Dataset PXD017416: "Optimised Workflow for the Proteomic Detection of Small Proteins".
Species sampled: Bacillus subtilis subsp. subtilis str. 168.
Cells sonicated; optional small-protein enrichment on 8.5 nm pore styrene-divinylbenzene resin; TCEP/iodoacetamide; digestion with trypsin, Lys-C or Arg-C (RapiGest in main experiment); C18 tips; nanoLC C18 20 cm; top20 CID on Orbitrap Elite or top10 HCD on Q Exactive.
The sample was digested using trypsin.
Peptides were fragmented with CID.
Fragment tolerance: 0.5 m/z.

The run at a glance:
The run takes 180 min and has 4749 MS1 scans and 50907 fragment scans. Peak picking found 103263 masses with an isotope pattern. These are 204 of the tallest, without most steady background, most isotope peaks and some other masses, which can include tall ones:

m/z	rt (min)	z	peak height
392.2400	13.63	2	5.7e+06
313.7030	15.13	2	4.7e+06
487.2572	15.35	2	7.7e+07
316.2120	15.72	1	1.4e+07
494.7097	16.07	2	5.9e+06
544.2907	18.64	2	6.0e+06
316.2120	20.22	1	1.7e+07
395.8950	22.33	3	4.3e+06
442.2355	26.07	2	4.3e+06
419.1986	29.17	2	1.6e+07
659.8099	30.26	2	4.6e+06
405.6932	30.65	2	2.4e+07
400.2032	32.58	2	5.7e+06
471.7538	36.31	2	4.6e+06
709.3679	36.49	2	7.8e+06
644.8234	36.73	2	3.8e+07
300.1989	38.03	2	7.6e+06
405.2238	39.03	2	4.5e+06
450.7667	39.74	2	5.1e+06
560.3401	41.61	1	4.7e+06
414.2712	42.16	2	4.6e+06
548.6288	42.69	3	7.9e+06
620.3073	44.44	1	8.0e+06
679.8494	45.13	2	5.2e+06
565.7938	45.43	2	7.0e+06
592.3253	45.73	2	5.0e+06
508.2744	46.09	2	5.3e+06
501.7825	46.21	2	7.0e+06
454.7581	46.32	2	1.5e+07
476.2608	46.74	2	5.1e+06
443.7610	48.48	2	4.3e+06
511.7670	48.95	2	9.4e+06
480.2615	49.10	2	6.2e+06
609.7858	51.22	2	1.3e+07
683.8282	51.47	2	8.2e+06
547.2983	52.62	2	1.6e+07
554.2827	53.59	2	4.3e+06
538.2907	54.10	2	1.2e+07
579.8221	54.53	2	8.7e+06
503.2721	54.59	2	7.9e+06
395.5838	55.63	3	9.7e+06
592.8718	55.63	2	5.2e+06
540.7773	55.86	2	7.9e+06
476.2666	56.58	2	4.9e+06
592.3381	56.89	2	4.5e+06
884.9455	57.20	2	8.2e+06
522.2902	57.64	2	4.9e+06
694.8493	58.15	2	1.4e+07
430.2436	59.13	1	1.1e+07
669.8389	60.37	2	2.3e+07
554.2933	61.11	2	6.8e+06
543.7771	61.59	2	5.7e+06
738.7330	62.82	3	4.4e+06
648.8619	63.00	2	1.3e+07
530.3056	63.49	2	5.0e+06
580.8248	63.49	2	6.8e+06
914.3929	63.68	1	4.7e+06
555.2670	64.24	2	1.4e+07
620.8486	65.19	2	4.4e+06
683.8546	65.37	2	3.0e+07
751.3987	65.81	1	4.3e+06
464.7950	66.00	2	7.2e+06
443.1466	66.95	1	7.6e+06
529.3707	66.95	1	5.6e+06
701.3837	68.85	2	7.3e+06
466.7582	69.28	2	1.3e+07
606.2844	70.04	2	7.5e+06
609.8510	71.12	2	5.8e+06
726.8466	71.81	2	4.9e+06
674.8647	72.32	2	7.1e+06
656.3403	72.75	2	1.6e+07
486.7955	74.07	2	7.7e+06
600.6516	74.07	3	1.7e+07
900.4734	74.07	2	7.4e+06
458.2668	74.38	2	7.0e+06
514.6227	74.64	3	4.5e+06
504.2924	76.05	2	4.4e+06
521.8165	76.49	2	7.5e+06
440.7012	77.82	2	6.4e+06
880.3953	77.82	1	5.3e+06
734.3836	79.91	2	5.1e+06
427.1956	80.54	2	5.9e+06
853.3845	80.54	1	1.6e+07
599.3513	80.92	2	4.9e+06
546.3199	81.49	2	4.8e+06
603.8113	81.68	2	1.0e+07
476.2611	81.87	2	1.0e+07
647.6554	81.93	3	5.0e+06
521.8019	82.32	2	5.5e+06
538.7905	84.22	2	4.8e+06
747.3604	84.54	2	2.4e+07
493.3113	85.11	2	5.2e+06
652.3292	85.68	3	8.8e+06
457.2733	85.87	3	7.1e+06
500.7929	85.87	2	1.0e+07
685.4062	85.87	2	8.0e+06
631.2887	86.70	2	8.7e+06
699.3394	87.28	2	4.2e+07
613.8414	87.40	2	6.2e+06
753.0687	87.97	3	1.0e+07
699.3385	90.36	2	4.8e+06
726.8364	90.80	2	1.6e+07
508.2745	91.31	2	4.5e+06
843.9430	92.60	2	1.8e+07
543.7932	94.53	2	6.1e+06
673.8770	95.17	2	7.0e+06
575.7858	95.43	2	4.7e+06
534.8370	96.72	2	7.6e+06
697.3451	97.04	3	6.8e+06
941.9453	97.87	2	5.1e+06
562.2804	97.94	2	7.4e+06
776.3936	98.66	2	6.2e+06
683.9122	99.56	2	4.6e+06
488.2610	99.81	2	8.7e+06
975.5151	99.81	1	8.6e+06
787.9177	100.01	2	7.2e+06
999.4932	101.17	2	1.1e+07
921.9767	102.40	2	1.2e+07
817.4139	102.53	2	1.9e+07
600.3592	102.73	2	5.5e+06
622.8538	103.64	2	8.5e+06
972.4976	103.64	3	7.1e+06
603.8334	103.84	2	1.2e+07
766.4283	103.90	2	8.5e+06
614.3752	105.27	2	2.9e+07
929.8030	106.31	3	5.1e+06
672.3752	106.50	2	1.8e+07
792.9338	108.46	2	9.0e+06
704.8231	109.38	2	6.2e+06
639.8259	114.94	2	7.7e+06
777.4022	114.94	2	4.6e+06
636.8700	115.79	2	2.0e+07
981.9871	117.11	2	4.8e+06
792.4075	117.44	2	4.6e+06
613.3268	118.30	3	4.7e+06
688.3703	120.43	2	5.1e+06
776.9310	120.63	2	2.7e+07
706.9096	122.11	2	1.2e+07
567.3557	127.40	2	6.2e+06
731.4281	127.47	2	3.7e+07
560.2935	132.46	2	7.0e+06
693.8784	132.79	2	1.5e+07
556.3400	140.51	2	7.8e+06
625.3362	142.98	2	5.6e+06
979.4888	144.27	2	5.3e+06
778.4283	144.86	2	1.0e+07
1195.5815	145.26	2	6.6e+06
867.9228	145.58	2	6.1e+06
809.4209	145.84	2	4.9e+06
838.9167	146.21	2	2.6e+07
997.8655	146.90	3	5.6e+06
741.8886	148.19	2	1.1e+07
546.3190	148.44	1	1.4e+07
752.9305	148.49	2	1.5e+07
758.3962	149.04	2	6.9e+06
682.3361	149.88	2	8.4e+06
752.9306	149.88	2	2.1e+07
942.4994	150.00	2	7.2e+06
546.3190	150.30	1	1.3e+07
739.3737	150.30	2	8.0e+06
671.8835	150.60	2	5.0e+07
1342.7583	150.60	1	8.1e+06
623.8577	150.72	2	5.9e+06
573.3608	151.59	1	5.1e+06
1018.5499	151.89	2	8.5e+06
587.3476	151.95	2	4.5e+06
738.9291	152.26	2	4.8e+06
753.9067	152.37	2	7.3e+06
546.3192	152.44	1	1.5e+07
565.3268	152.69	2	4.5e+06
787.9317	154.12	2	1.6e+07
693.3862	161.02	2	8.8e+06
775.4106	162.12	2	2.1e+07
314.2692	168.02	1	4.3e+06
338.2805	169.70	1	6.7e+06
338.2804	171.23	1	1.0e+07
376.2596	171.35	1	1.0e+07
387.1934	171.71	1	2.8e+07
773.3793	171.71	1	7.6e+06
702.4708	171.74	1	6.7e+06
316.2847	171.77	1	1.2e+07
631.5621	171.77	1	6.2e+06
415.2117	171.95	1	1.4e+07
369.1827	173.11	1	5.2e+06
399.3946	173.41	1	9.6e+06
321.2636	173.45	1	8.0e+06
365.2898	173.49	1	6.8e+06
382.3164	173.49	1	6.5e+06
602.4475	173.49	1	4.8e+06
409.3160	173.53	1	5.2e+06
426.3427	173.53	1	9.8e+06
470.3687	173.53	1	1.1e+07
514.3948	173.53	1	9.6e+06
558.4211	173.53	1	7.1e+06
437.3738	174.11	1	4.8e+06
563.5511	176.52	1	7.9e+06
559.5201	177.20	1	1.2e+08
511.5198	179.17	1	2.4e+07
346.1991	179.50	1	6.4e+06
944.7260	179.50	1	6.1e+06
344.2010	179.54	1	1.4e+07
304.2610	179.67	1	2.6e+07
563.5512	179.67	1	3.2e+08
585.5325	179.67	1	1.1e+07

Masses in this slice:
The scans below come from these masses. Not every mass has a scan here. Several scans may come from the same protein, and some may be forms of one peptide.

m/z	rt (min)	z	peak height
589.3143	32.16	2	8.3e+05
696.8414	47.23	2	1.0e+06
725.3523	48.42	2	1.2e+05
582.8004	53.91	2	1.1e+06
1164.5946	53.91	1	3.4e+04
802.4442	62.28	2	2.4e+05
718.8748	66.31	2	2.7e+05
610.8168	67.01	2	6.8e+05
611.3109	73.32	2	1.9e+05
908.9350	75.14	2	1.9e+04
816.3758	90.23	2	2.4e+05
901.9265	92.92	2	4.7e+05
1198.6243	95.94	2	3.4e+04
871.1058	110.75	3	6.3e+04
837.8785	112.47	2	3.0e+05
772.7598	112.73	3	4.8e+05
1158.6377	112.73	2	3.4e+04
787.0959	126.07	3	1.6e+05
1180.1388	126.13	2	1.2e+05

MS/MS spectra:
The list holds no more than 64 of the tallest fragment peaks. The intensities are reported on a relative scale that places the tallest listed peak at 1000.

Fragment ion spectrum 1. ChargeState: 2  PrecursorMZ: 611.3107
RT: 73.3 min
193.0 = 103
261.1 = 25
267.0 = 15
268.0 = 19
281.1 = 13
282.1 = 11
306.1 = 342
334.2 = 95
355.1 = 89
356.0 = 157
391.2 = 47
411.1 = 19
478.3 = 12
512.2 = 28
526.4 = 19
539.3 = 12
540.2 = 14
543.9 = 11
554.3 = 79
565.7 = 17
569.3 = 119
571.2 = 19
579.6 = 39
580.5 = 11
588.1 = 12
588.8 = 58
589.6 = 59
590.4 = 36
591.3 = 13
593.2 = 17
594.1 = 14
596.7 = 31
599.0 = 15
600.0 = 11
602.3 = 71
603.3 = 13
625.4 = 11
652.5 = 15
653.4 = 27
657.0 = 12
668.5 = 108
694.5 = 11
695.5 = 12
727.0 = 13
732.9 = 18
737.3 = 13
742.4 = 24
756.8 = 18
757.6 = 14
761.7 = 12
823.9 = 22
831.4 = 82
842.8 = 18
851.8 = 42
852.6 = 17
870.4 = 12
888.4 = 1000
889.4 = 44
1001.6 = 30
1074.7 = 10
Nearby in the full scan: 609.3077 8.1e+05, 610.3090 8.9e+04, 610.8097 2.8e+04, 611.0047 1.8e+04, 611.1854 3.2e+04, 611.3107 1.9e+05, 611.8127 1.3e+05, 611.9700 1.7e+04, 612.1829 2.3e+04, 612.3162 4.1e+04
Likeliest peptide: [Carbamidomethyl]-YIGYVGTYTK, very likely
Protein: 6-phosphogluconolactonase (pgl, O34499)
Interpreted peaks: 512.2 y4, 569.3 y5, 668.5 y6, 831.4 y7, 888.4 y8, 1001.6 y9, 334.2 b2, 391.2 b3, 554.3 b4, 653.4 b5, 193.0 a1, 306.1 a2, 602.3 precursor-H2O++, 889.4 y8 isotope

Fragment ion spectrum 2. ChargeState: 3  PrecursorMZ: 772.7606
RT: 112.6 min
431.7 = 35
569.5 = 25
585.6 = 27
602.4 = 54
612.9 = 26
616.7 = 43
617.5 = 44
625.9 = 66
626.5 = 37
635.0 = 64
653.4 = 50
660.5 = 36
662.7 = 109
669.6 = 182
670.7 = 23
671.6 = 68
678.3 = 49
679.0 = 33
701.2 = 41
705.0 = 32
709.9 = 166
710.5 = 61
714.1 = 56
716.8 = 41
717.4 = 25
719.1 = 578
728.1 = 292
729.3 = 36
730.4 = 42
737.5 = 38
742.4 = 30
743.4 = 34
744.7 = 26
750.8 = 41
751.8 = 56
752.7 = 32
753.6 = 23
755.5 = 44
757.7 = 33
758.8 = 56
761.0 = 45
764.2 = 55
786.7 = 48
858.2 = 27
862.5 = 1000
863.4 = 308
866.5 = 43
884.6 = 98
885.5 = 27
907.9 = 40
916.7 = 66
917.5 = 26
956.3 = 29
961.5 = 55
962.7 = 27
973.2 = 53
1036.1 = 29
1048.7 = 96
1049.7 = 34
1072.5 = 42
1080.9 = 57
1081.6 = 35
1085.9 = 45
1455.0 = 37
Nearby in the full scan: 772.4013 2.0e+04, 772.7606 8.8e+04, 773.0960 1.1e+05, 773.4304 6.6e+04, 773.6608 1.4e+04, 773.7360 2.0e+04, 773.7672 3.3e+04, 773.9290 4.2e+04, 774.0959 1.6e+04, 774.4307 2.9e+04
Likeliest peptide: ETGRLTLLPSTVSVPYPVC[Carbamidomethyl]VK, very likely
Protein: 6-phosphogluconolactonase (pgl, O34499)
Interpreted peaks: 602.4 y5, 862.5 y7, 431.7 y7++, 961.5 y8, 1048.7 y9, 884.6 b8, 635.0 b12++, 1455.0 b14, 728.1 b14++, 858.2 b16++, 1036.1 b19++, 866.5 b8-H2O, 669.6 b13-H2O++, 719.1 b14-H2O++, 863.4 y7 isotope, 885.5 b8 isotope, 962.7 y8 isotope, 1049.7 y9 isotope

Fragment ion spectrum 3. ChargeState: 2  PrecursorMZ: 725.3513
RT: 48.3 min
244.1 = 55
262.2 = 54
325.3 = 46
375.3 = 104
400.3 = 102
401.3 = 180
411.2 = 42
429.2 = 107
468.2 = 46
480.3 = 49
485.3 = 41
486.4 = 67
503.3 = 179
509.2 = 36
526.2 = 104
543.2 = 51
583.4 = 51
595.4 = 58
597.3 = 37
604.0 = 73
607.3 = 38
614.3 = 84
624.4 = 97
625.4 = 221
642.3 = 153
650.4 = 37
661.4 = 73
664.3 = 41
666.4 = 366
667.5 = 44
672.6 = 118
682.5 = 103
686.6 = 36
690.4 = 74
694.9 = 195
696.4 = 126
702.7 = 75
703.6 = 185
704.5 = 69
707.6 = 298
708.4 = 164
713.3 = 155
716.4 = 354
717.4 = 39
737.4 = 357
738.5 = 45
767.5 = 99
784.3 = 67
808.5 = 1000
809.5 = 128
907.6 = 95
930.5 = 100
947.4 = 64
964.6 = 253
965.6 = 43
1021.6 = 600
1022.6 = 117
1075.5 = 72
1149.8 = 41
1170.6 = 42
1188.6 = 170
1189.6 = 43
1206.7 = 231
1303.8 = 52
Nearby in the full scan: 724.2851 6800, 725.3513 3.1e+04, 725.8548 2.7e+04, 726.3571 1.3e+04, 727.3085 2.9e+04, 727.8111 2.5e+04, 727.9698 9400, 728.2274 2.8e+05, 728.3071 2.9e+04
Likeliest peptide: [Carbamidomethyl]-ADGQGGVAAYQIDK, toss-up; AD[Carbamidomethyl]GQGGVAAYQIDK, long shot
Protein: 6-phosphogluconolactonase (pgl, O34499), if the peptide is right
Interpreted peaks (best match): 262.2 y2, 375.3 y3, 503.3 y4, 666.4 y5, 737.4 y6, 808.5 y7, 907.6 y8, 964.6 y9, 1021.6 y10, 1206.7 y12, 604.0 y12++, 661.4 y13++, 429.2 b4, 543.2 b6, 642.3 b7, 713.3 b8, 784.3 b9, 947.4 b10, 1075.5 b11, 1188.6 b12, 485.3 y4-H2O, 411.2 b4-H2O, 468.2 b5-H2O, 526.2 b6-NH3, 625.4 b7-NH3, 696.4 b8-NH3, 930.5 b10-NH3, 1170.6 b12-H2O, 401.3 a4, 614.3 a7, 716.4 precursor-H2O++, 667.5 y5 isotope, 738.5 y6 isotope, 809.5 y7 isotope, 965.6 y9 isotope, 1022.6 y10 isotope

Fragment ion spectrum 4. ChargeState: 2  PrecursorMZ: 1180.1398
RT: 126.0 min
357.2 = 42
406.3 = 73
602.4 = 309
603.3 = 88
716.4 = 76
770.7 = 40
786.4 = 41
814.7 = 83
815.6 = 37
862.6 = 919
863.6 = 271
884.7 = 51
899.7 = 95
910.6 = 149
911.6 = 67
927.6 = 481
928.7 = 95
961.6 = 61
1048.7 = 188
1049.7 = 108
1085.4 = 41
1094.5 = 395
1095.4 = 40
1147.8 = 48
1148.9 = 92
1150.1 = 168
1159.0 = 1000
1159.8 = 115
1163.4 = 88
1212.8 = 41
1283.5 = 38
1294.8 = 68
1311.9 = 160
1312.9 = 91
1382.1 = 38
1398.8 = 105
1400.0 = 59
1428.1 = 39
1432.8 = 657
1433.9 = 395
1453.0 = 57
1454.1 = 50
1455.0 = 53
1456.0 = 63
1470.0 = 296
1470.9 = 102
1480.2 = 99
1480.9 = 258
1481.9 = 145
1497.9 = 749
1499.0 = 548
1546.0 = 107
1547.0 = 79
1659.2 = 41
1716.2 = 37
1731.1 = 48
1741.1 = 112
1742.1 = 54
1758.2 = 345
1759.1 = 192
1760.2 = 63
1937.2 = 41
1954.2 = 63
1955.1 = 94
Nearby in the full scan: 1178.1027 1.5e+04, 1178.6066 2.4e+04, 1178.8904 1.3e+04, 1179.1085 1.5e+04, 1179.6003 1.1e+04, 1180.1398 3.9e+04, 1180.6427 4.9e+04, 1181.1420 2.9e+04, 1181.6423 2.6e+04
Against scan 2, this peptide measures about 43.01 Da heavier. Shared peaks include that scan's y5, y7, y8 and y9. Moved by the same mass: scan 2's b8 to 927.6, b14 to 1497.9.
Likeliest peptide: [Carbamyl]-ETGRLTLLPSTVSVPYPVC[Carbamidomethyl]VK, very likely
Protein: 6-phosphogluconolactonase (pgl, O34499)
Interpreted peaks: 406.3 y3, 602.4 y5, 862.6 y7, 961.6 y8, 1048.7 y9, 1147.8 y10, 1432.8 y13, 1546.0 y14, 1094.5 y20++, 814.7 b7, 927.6 b8, 1212.8 b11, 1311.9 b12, 1398.8 b13, 1497.9 b14, 1758.2 b16, 1954.2 b18, 910.6 b8-NH3, 1294.8 b12-NH3, 1480.9 b14-NH3, 1741.1 b16-NH3, 1937.2 b18-NH3, 786.4 a7, 899.7 a8, 1470.0 a14, 603.3 y5 isotope, 815.6 b7 isotope, 863.6 y7 isotope, 911.6 b8-NH3 isotope, 928.7 b8 isotope, 1049.7 y9 isotope, 1312.9 b12 isotope, 1400.0 b13 isotope, 1433.9 y13 isotope, 1481.9 b14-NH3 isotope, 1499.0 b14 isotope, 1547.0 y14 isotope, 1759.1 b16 isotope, 1955.1 b18 isotope

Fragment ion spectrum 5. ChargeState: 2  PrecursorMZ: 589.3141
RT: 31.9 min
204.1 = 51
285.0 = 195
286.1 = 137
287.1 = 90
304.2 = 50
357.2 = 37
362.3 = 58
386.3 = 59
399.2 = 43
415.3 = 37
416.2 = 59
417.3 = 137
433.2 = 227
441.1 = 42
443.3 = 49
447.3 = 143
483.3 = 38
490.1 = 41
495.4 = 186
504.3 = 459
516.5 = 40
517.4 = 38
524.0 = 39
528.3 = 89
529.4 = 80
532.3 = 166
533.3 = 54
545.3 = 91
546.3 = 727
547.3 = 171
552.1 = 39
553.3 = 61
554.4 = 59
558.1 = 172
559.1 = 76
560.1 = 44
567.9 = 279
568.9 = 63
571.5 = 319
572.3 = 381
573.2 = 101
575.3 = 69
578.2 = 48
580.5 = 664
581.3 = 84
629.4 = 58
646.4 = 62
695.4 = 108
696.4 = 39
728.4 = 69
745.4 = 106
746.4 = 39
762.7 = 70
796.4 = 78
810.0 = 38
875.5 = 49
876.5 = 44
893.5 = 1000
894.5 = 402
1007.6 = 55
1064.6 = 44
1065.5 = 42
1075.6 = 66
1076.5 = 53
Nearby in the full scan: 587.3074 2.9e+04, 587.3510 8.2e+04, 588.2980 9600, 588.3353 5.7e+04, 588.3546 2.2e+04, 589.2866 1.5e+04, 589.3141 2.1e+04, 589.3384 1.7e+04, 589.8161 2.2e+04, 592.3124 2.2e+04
Likeliest peptide: LGNPTYVATNK, near certain
Protein: 6-phosphogluconolactonase (pgl, O34499)
Interpreted peaks: 362.3 y3, 433.2 y4, 532.3 y5, 695.4 y6, 796.4 y7, 893.5 y8, 447.3 y8++, 1007.6 y9, 504.3 y9++, 1064.6 y10, 285.0 b3, 483.3 b5, 646.4 b6, 745.4 b7, 415.3 y4-H2O, 416.2 y4-NH3, 875.5 y8-H2O, 495.4 y9-H2O++, 728.4 b7-NH3, 580.5 precursor-H2O++, 533.3 y5 isotope, 696.4 y6 isotope, 746.4 b7 isotope, 894.5 y8 isotope

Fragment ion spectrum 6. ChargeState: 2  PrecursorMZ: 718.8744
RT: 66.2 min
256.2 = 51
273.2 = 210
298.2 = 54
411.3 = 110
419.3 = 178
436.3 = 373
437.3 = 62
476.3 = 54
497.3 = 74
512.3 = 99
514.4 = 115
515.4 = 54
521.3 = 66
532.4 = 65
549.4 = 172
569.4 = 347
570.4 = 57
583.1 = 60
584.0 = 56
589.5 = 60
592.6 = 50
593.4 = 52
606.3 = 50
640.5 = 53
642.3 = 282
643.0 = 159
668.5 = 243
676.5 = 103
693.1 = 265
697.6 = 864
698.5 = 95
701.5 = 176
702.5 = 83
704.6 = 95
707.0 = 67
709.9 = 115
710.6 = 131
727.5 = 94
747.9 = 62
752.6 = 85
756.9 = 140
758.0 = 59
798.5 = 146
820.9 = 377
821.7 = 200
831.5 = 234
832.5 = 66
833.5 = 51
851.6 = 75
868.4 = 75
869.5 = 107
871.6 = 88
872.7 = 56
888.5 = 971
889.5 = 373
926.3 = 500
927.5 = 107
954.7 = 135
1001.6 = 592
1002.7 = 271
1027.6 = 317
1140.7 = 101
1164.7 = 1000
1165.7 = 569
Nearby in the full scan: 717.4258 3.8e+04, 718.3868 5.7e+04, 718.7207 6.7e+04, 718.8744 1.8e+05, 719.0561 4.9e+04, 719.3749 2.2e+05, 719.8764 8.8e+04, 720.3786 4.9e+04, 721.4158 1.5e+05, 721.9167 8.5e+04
Relative to scan 1, the neutral mass is about 215.13 Da heavier. The peaks in common include that scan's y4, y5, y6, y7, y8 and y9. Shifted by that mass: scan 1's b2 to 549.4 (b4 here), b3 to 606.3 (b5 here), b5 to 868.4 (b7 here).
Likeliest peptide: [Carbamyl]-TKYIGYVGTYTK, toss-up; TK[Carbamyl]YIGYVGTYTK, long shot
Protein: 6-phosphogluconolactonase (pgl, O34499)
Interpreted peaks (best match): 411.3 y3, 512.3 y4, 569.4 y5, 668.5 y6, 831.5 y7, 888.5 y8, 1001.6 y9, 1164.7 y10, 273.2 b2, 436.3 b3, 549.4 b4, 606.3 b5, 868.4 b7, 871.6 y8-NH3, 256.2 b2-NH3, 419.3 b3-NH3, 532.4 b4-NH3, 589.5 b5-NH3, 851.6 b7-NH3, 709.9 precursor-H2O++, 437.3 b3 isotope, 570.4 y5 isotope, 832.5 y7 isotope, 872.7 y8-NH3 isotope, 889.5 y8 isotope, 1002.7 y9 isotope, 1165.7 y10 isotope

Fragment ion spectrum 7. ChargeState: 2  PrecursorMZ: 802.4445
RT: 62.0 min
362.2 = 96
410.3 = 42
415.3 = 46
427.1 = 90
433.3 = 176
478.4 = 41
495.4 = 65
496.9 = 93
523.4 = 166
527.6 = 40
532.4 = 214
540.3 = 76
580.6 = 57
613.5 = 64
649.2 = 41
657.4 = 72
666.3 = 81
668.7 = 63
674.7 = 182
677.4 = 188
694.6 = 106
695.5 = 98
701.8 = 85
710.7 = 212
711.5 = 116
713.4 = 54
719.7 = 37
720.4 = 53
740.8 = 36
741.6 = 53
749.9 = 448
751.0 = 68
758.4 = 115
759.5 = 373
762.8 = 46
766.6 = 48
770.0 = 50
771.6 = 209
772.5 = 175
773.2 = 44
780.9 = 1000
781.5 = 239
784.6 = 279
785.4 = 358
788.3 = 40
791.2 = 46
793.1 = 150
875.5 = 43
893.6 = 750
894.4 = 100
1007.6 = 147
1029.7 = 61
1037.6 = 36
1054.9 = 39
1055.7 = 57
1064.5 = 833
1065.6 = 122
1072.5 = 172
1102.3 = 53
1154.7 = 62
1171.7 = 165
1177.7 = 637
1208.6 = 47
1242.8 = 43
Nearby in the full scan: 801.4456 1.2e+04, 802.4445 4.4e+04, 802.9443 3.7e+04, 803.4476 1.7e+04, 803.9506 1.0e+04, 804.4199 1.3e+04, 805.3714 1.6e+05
Against scan 5, the neutral mass is about 426.26 Da heavier. Recurring here: that scan's y3, y4, y5, y6, y8, y9 and y10. Shifted by that mass: that scan's b3 to 711.5 (b7 here), b7 to 1171.7 (b11 here).
Likeliest peptide: LAAK[Carbamyl]LGNPTYVATNK, very likely
Protein: 6-phosphogluconolactonase (pgl, O34499)
Interpreted peaks: 362.2 y3, 433.3 y4, 532.4 y5, 695.5 y6, 893.6 y8, 1007.6 y9, 1064.5 y10, 1177.7 y11, 710.7 y13++, 540.3 b5, 711.5 b7, 1171.7 b11, 1242.8 b12, 415.3 y4-H2O, 677.4 y6-H2O, 875.5 y8-H2O, 410.3 b4-NH3, 523.4 b5-NH3, 1055.7 b10-NH3, 1154.7 b11-NH3, 894.4 y8 isotope, 1065.6 y10 isotope

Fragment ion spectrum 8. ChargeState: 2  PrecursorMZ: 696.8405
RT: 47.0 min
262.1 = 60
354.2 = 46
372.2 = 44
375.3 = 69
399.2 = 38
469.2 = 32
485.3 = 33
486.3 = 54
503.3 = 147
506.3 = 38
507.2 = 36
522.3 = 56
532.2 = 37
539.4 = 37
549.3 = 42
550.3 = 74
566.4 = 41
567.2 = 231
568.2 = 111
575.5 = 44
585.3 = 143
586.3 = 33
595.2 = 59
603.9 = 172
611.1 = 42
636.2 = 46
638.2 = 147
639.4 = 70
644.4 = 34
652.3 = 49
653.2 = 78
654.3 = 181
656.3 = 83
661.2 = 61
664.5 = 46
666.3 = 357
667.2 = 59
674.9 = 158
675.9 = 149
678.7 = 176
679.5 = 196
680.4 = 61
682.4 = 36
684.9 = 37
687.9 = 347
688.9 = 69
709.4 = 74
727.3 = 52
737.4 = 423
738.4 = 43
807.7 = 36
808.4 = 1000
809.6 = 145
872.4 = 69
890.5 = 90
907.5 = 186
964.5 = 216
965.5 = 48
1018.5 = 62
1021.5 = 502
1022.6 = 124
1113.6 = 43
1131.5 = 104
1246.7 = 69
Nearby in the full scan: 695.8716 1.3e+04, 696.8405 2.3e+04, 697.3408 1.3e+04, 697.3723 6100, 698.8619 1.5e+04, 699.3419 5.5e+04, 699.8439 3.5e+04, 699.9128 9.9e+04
Likeliest peptide: ADGQGGVAAYQIDK, near certain
Protein: 6-phosphogluconolactonase (pgl, O34499)
Interpreted peaks: 262.1 y2, 375.3 y3, 503.3 y4, 666.3 y5, 737.4 y6, 808.4 y7, 907.5 y8, 964.5 y9, 1021.5 y10, 603.9 y12++, 372.2 b4, 585.3 b7, 656.3 b8, 727.3 b9, 1018.5 b11, 1131.5 b12, 1246.7 b13, 485.3 y4-H2O, 354.2 b4-H2O, 469.2 b6-NH3, 567.2 b7-H2O, 638.2 b8-H2O, 709.4 b9-H2O, 872.4 b10-H2O, 1113.6 b12-H2O, 890.5 b10 or y8-NH3, 687.9 precursor-H2O++, 568.2 b7-H2O isotope, 586.3 b7 isotope, 667.2 y5 isotope, 738.4 y6 isotope, 809.6 y7 isotope, 965.5 y9 isotope, 1022.6 y10 isotope

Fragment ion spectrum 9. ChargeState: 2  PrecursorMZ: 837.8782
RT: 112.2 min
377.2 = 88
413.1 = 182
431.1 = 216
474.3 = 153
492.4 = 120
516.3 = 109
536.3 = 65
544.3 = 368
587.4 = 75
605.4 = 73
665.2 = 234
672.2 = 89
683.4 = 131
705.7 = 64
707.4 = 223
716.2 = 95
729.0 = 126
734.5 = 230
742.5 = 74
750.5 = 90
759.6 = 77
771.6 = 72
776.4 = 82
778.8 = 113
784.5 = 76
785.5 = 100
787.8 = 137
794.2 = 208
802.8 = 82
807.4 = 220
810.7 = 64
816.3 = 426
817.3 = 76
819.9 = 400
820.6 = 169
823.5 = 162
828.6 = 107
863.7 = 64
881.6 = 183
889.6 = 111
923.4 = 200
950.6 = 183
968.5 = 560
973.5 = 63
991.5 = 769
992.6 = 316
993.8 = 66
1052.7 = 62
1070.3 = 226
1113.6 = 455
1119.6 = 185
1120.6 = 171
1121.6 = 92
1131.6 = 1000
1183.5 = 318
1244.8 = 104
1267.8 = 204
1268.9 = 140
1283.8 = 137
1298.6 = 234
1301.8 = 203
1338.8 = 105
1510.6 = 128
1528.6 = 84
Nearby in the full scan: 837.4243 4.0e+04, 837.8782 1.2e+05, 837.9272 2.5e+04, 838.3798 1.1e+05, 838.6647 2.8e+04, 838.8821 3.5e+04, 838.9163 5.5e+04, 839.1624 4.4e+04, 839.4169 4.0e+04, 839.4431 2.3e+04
Likeliest peptide: [Carbamyl]-GGSEGIYSFELDTEK, very likely
Protein: 6-phosphogluconolactonase (pgl, O34499)
Interpreted peaks: 377.2 y3, 492.4 y4, 605.4 y5, 734.5 y6, 881.6 y7, 968.5 y8, 1131.6 y9, 1244.8 y10, 1301.8 y11, 759.6 y13++, 787.8 y14++, 431.1 b5, 544.3 b6, 707.4 b7, 794.2 b8, 1070.3 b10, 1183.5 b11, 1298.6 b12, 1528.6 b14, 474.3 y4-H2O, 587.4 y5-H2O, 863.7 y7-H2O, 413.1 b5-H2O, 776.4 b8-H2O, 923.4 b9-H2O, 1052.7 b10-H2O, 1510.6 b14-H2O, 516.3 a6, 716.2 y12++ or y6-H2O

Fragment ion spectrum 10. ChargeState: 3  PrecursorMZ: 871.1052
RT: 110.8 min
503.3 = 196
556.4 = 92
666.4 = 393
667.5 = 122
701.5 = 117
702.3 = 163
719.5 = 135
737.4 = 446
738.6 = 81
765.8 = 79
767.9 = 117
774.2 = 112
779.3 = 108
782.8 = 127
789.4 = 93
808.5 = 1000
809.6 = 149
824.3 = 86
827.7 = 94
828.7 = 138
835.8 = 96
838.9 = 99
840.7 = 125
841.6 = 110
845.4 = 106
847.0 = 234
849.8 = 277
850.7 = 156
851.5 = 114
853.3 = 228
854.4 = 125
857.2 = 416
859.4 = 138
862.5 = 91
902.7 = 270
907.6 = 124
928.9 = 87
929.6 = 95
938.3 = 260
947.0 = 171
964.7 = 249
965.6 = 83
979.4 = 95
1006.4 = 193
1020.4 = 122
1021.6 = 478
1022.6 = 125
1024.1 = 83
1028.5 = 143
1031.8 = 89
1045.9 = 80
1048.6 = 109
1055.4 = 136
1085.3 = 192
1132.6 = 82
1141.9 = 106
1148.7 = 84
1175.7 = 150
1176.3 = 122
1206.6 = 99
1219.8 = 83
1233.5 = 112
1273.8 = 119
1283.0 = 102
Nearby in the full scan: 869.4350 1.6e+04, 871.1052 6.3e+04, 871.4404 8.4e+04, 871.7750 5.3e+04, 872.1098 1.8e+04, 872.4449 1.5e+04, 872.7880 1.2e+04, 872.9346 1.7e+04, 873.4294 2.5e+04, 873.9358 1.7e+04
Compared with scan 8, this peptide measures about 1218.63 Da heavier. Shared peaks include scan 8's y4, y5, y6, y7, y8 and y10.
Likeliest peptide: NNTILYSIEK[Carbamyl]ADGQGGVAAYQIDK, very likely
Protein: 6-phosphogluconolactonase (pgl, O34499)
Interpreted peaks: 503.3 y4, 666.4 y5, 737.4 y6, 808.5 y7, 907.6 y8, 1021.6 y10, 1206.6 y12, 847.0 y16++, 947.0 y18++, 1028.5 y19++, 1085.3 y20++, 1141.9 y21++, 556.4 b5, 719.5 b6, 1048.6 b9, 1219.8 b10, 902.7 b17++, 1175.7 b22++, 938.3 b18++ or y18-H2O++, 964.7 y9 or b19-H2O++, 1132.6 y11-NH3 or y21-H2O++, 667.5 y5 isotope, 738.6 y6 isotope, 809.6 y7 isotope, 1022.6 y10 isotope

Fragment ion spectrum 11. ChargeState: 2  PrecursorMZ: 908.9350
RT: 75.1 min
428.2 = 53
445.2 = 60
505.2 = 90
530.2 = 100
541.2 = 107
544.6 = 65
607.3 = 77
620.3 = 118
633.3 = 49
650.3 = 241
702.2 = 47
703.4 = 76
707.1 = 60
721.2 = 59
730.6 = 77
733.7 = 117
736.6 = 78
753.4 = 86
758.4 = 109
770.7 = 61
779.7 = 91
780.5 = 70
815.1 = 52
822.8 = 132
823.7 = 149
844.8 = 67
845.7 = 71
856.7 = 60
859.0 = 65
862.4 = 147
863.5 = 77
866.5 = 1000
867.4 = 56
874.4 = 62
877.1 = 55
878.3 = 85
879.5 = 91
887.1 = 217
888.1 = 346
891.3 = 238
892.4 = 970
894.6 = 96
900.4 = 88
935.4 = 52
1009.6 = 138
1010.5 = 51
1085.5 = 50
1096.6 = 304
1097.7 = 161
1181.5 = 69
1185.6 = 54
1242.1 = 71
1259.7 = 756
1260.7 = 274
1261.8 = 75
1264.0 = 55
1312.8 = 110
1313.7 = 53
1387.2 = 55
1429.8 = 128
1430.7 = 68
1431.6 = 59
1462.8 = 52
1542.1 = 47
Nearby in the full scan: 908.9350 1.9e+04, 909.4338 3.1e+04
Likeliest peptide: [Carbamidomethyl]-GGSEGIYSFELDTEKK, toss-up
Protein: 6-phosphogluconolactonase (pgl, O34499), if the peptide is right
Interpreted peaks: 505.2 y4, 620.3 y5, 733.7 y6, 862.4 y7, 1009.6 y8, 1096.6 y9, 1259.7 y10, 1429.8 y12, 823.7 y14++, 445.2 b5, 721.2 b7, 1312.8 b12, 541.2 b6-NH3, 703.4 b7-H2O, 530.2 a6, 863.5 y7 isotope, 1010.5 y8 isotope, 1097.7 y9 isotope, 1260.7 y10 isotope, 1313.7 b12 isotope, 1430.7 y12 isotope

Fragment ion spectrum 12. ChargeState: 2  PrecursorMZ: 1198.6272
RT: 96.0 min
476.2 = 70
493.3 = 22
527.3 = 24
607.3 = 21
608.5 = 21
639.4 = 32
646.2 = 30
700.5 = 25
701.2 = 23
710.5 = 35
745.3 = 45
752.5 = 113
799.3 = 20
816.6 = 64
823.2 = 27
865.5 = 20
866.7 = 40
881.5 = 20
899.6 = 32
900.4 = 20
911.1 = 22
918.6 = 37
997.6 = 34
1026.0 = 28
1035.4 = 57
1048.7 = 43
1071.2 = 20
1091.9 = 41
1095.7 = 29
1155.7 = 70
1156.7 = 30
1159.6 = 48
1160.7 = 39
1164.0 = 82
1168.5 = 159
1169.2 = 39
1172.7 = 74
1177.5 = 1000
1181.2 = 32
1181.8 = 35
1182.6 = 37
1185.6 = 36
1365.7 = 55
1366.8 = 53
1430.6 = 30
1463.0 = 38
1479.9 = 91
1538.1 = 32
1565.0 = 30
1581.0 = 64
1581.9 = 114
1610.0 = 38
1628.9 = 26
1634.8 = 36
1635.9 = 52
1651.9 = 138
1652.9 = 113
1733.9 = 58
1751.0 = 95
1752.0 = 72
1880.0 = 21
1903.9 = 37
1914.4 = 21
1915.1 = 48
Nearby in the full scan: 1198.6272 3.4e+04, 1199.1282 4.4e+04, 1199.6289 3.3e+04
Compared with scan 5, this peptide measures about 1218.63 Da heavier. Shifted by that mass: that scan's y3 to 1581.0 (y13 here), y4 to 1651.9 (y14 here), y5 to 1751.0 (y15 here).
Likeliest peptide: LGNPTYVATNK[Carbamyl]NNTILYSIEK, very likely
Protein: 6-phosphogluconolactonase (pgl, O34499)
Interpreted peaks: 476.2 y4, 639.4 y5, 752.5 y6, 865.5 y7, 1365.7 y11, 1479.9 y12, 1581.0 y13, 1651.9 y14, 1751.0 y15, 816.6 b8, 1634.8 y14-NH3, 1733.9 y15-NH3, 899.6 b9-H2O, 1366.8 y11 isotope, 1652.9 y14 isotope, 1752.0 y15 isotope

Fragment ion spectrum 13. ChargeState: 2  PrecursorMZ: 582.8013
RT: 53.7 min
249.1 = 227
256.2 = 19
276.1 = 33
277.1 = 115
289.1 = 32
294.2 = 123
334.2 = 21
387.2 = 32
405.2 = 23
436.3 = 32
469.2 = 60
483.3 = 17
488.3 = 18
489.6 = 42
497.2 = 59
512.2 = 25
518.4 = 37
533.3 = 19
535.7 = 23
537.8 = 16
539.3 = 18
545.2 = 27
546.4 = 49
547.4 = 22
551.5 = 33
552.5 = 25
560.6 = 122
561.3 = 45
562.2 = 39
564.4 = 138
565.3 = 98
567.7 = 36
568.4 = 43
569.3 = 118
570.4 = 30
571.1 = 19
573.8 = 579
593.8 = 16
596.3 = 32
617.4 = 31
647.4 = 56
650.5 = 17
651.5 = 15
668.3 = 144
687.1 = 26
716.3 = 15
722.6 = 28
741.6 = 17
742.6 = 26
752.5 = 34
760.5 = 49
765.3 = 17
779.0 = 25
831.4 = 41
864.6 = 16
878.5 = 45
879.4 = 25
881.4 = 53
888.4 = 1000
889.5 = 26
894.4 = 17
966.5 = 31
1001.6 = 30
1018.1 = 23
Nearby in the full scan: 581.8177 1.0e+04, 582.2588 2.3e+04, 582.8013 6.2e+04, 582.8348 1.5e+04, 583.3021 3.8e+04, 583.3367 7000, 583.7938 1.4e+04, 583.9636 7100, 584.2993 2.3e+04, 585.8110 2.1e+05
Compared with scan 1, this peptide measures about 57.02 Da lighter. Recurring here: scan 1's y4, y5, y6, y7, y8 and y9. Shifted by that mass: scan 1's b2 to 277.1, b3 to 334.2, b4 to 497.2, b5 to 596.3.
Likeliest peptide: YIGYVGTYTK, near certain
Protein: 6-phosphogluconolactonase (pgl, O34499)
Interpreted peaks: 512.2 y4, 569.3 y5, 668.3 y6, 831.4 y7, 888.4 y8, 1001.6 y9, 277.1 b2, 334.2 b3, 497.2 b4, 596.3 b5, 249.1 a2, 469.2 a4, 573.8 precursor-H2O++, 570.4 y5 isotope

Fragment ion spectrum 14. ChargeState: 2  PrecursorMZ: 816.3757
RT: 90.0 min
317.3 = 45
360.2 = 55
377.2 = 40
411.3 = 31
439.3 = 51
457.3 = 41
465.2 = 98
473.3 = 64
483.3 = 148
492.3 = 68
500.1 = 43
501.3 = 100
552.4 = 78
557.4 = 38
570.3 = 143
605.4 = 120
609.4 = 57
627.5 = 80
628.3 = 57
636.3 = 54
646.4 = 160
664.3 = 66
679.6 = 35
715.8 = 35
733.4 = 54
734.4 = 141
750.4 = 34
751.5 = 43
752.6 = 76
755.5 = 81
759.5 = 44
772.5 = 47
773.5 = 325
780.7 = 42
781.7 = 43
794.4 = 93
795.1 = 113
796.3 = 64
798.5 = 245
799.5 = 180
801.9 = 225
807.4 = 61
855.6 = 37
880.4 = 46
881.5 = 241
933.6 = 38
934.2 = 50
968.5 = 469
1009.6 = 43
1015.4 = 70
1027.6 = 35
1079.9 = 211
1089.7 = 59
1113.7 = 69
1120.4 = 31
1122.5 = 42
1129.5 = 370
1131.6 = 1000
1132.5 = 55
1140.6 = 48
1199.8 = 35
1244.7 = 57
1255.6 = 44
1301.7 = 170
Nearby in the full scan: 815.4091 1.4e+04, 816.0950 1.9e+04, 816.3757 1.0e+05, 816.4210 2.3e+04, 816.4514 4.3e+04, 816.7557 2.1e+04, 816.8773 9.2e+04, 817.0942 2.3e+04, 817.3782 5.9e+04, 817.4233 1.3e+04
Relative to scan 9, the neutral mass is about 43.00 Da lighter. Recurring here: scan 9's y5, y6, y7, y8, y9, y10, y11 and y13++. Moved by the same mass: scan 9's b6 to 501.3, b7 to 664.3, b8 to 751.5, b10 to 1027.6, b11 to 1140.6.
Likeliest peptide: GGSEGIYSFELDTEK, near certain
Protein: 6-phosphogluconolactonase (pgl, O34499)
Interpreted peaks: 377.2 y3, 492.3 y4, 605.4 y5, 734.4 y6, 881.5 y7, 968.5 y8, 1131.6 y9, 1244.7 y10, 1301.7 y11, 759.5 y13++, 501.3 b6, 664.3 b7, 751.5 b8, 1027.6 b10, 1140.6 b11, 1255.6 b12, 483.3 b6-H2O, 646.4 b7-H2O, 733.4 b8-H2O, 880.4 b9-H2O, 1009.6 b10-H2O, 1122.5 b11-H2O, 473.3 a6, 636.3 a7, 1132.5 y9 isotope

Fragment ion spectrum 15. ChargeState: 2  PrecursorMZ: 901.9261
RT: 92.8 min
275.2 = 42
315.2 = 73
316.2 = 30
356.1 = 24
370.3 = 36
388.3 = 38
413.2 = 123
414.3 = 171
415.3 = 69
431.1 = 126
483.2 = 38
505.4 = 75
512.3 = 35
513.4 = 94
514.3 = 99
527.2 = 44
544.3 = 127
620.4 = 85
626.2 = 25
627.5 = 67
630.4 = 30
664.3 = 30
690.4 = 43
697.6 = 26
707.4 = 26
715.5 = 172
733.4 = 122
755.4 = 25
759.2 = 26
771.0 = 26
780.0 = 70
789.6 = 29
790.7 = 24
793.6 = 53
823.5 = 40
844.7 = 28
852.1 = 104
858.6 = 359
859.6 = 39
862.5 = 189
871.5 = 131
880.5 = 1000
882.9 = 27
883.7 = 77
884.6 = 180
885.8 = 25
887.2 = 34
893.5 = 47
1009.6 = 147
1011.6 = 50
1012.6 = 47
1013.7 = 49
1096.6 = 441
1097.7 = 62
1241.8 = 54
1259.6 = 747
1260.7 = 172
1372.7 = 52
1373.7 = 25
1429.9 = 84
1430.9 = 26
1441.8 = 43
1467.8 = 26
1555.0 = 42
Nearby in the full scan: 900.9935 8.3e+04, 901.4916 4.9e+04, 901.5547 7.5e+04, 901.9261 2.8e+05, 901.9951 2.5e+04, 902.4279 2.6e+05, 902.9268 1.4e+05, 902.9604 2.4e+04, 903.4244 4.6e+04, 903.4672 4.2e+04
Relative to scan 9, this peptide measures about 128.10 Da heavier. Shared peaks include scan 9's b5, b6 and b7. Shifted by that mass: that scan's y3 to 505.4 (y4 here), y4 to 620.4 (y5 here), y5 to 733.4 (y6 here), y6 to 862.5 (y7 here), y7 to 1009.6 (y8 here).
Likeliest peptide: [Carbamyl]-GGSEGIYSFELDTEKK, very likely
Protein: 6-phosphogluconolactonase (pgl, O34499)
Interpreted peaks: 275.2 y2, 505.4 y4, 620.4 y5, 733.4 y6, 862.5 y7, 1009.6 y8, 1096.6 y9, 1259.6 y10, 630.4 y10++, 1372.7 y11, 1429.9 y12, 780.0 y13++, 823.5 y14++, 852.1 y15++, 431.1 b5, 544.3 b6, 707.4 b7, 1241.8 y10-H2O, 356.1 b4-H2O, 413.2 b5-H2O, 690.4 b7-NH3, 715.5 y12++ or y6-H2O, 1097.7 y9 isotope, 1260.7 y10 isotope, 1373.7 y11 isotope, 1430.9 y12 isotope

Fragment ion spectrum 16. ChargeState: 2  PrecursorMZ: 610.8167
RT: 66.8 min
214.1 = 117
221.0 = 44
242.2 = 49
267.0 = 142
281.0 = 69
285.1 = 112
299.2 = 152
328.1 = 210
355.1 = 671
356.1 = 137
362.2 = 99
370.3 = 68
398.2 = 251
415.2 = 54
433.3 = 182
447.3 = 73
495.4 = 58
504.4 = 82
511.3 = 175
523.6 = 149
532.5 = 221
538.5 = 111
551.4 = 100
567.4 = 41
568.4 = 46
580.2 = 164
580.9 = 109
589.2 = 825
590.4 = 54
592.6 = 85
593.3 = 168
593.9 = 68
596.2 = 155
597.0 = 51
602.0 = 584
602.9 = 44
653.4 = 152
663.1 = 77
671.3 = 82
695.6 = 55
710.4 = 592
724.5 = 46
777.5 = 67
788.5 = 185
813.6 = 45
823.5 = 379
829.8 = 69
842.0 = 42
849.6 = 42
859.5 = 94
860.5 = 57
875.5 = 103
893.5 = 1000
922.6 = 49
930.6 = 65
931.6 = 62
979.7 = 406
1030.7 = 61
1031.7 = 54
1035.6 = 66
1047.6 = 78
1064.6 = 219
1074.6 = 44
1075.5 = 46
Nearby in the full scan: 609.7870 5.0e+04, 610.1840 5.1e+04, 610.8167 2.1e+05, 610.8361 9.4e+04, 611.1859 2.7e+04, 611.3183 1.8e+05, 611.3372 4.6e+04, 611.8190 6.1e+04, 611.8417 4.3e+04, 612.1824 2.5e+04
Compared with scan 5, the neutral mass is about 43.01 Da heavier. The peaks in common include that scan's y3, y4, y8, y8++, y9++ and y10. Shifted by that mass: that scan's b3 to 328.1, b7 to 788.5.
Likeliest peptide: [Carbamyl]-LGNPTYVATNK, likely
Protein: 6-phosphogluconolactonase (pgl, O34499), if the peptide is right
Interpreted peaks: 362.2 y3, 433.3 y4, 267.0 y5++, 893.5 y8, 447.3 y8++, 504.4 y9++, 1064.6 y10, 214.1 b2, 328.1 b3, 788.5 b7, 859.5 b8, 1074.6 b10, 415.2 y4-H2O, 875.5 y8-H2O, 1047.6 y10-NH3, 671.3 b6-H2O, 602.0 precursor-H2O++, 860.5 b8 isotope

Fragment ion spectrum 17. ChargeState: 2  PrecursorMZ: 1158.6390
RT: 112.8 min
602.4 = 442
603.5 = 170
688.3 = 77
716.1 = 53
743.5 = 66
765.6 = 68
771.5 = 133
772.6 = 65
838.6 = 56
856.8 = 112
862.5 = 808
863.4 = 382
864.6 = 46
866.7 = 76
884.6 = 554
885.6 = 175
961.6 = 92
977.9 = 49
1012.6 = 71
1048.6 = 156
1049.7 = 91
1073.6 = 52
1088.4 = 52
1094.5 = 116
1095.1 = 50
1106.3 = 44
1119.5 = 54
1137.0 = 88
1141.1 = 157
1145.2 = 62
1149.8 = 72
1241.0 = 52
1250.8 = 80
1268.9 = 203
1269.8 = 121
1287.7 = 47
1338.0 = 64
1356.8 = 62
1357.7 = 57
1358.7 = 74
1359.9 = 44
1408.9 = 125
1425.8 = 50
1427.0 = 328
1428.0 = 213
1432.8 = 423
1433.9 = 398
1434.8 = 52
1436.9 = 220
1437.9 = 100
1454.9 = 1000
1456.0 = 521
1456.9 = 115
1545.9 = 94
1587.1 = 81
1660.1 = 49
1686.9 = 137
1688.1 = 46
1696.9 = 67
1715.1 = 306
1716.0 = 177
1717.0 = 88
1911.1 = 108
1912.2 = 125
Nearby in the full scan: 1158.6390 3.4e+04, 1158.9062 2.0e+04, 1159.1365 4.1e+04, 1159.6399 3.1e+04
The same neutral mass as scan 2, at another charge and at about the same time. Recurring here: that scan's b8, b14, y5, y7, y8 and y9.
Likeliest peptide: ETGRLTLLPSTVSVPYPVC[Carbamidomethyl]VK, very likely
Protein: 6-phosphogluconolactonase (pgl, O34499)
Interpreted peaks: 602.4 y5, 765.6 y6, 862.5 y7, 961.6 y8, 1048.6 y9, 1432.8 y13, 1545.9 y14, 1094.5 y20++, 771.5 b7, 884.6 b8, 1268.9 b12, 1454.9 b14, 1715.1 b16, 1911.1 b18, 866.7 b8-H2O, 1250.8 b12-H2O, 1436.9 b14-H2O, 1696.9 b16-H2O, 743.5 a7, 1149.8 precursor-H2O++, 603.5 y5 isotope, 772.6 b7 isotope, 863.4 y7 isotope, 885.6 b8 isotope, 1049.7 y9 isotope, 1269.8 b12 isotope, 1433.9 y13 isotope, 1437.9 b14-H2O isotope, 1456.0 b14 isotope, 1716.0 b16 isotope, 1912.2 b18 isotope

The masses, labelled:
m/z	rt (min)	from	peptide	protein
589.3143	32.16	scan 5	LGNPTYVATNK	pgl
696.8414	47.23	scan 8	ADGQGGVAAYQIDK	pgl
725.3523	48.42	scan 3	[Carbamidomethyl]-ADGQGGVAAYQIDK (uncertain)	pgl, if the peptide is right
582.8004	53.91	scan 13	YIGYVGTYTK	pgl
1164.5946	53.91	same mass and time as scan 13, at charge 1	YIGYVGTYTK	pgl
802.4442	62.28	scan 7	LAAK[Carbamyl]LGNPTYVATNK	pgl
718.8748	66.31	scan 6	[Carbamyl]-TKYIGYVGTYTK (site uncertain)	pgl
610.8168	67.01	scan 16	[Carbamyl]-LGNPTYVATNK (uncertain)	pgl, if the peptide is right
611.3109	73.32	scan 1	[Carbamidomethyl]-YIGYVGTYTK	pgl
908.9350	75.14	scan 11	[Carbamidomethyl]-GGSEGIYSFELDTEKK (uncertain)	pgl, if the peptide is right
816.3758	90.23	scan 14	GGSEGIYSFELDTEK	pgl
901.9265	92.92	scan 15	[Carbamyl]-GGSEGIYSFELDTEKK	pgl
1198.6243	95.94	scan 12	LGNPTYVATNK[Carbamyl]NNTILYSIEK	pgl
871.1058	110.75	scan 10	NNTILYSIEK[Carbamyl]ADGQGGVAAYQIDK	pgl
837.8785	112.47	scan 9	[Carbamyl]-GGSEGIYSFELDTEK	pgl
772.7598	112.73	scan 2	ETGRLTLLPSTVSVPYPVC[Carbamidomethyl]VK	pgl
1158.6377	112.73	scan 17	ETGRLTLLPSTVSVPYPVC[Carbamidomethyl]VK	pgl
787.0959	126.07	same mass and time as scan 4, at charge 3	[Carbamyl]-ETGRLTLLPSTVSVPYPVC[Carbamidomethyl]VK	pgl
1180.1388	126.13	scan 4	[Carbamyl]-ETGRLTLLPSTVSVPYPVC[Carbamidomethyl]VK	pgl

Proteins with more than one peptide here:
- Scans 1, 2, 4, 5, 6, 7, 8, 9, 10, 12, 13, 14, 15 and 17: 10 peptides of 6-phosphogluconolactonase (pgl, O34499). These scans cover residues 2-29, 36-74 and 324-344 of its 349 residues. Scans 3, 11 and 16 may belong here too.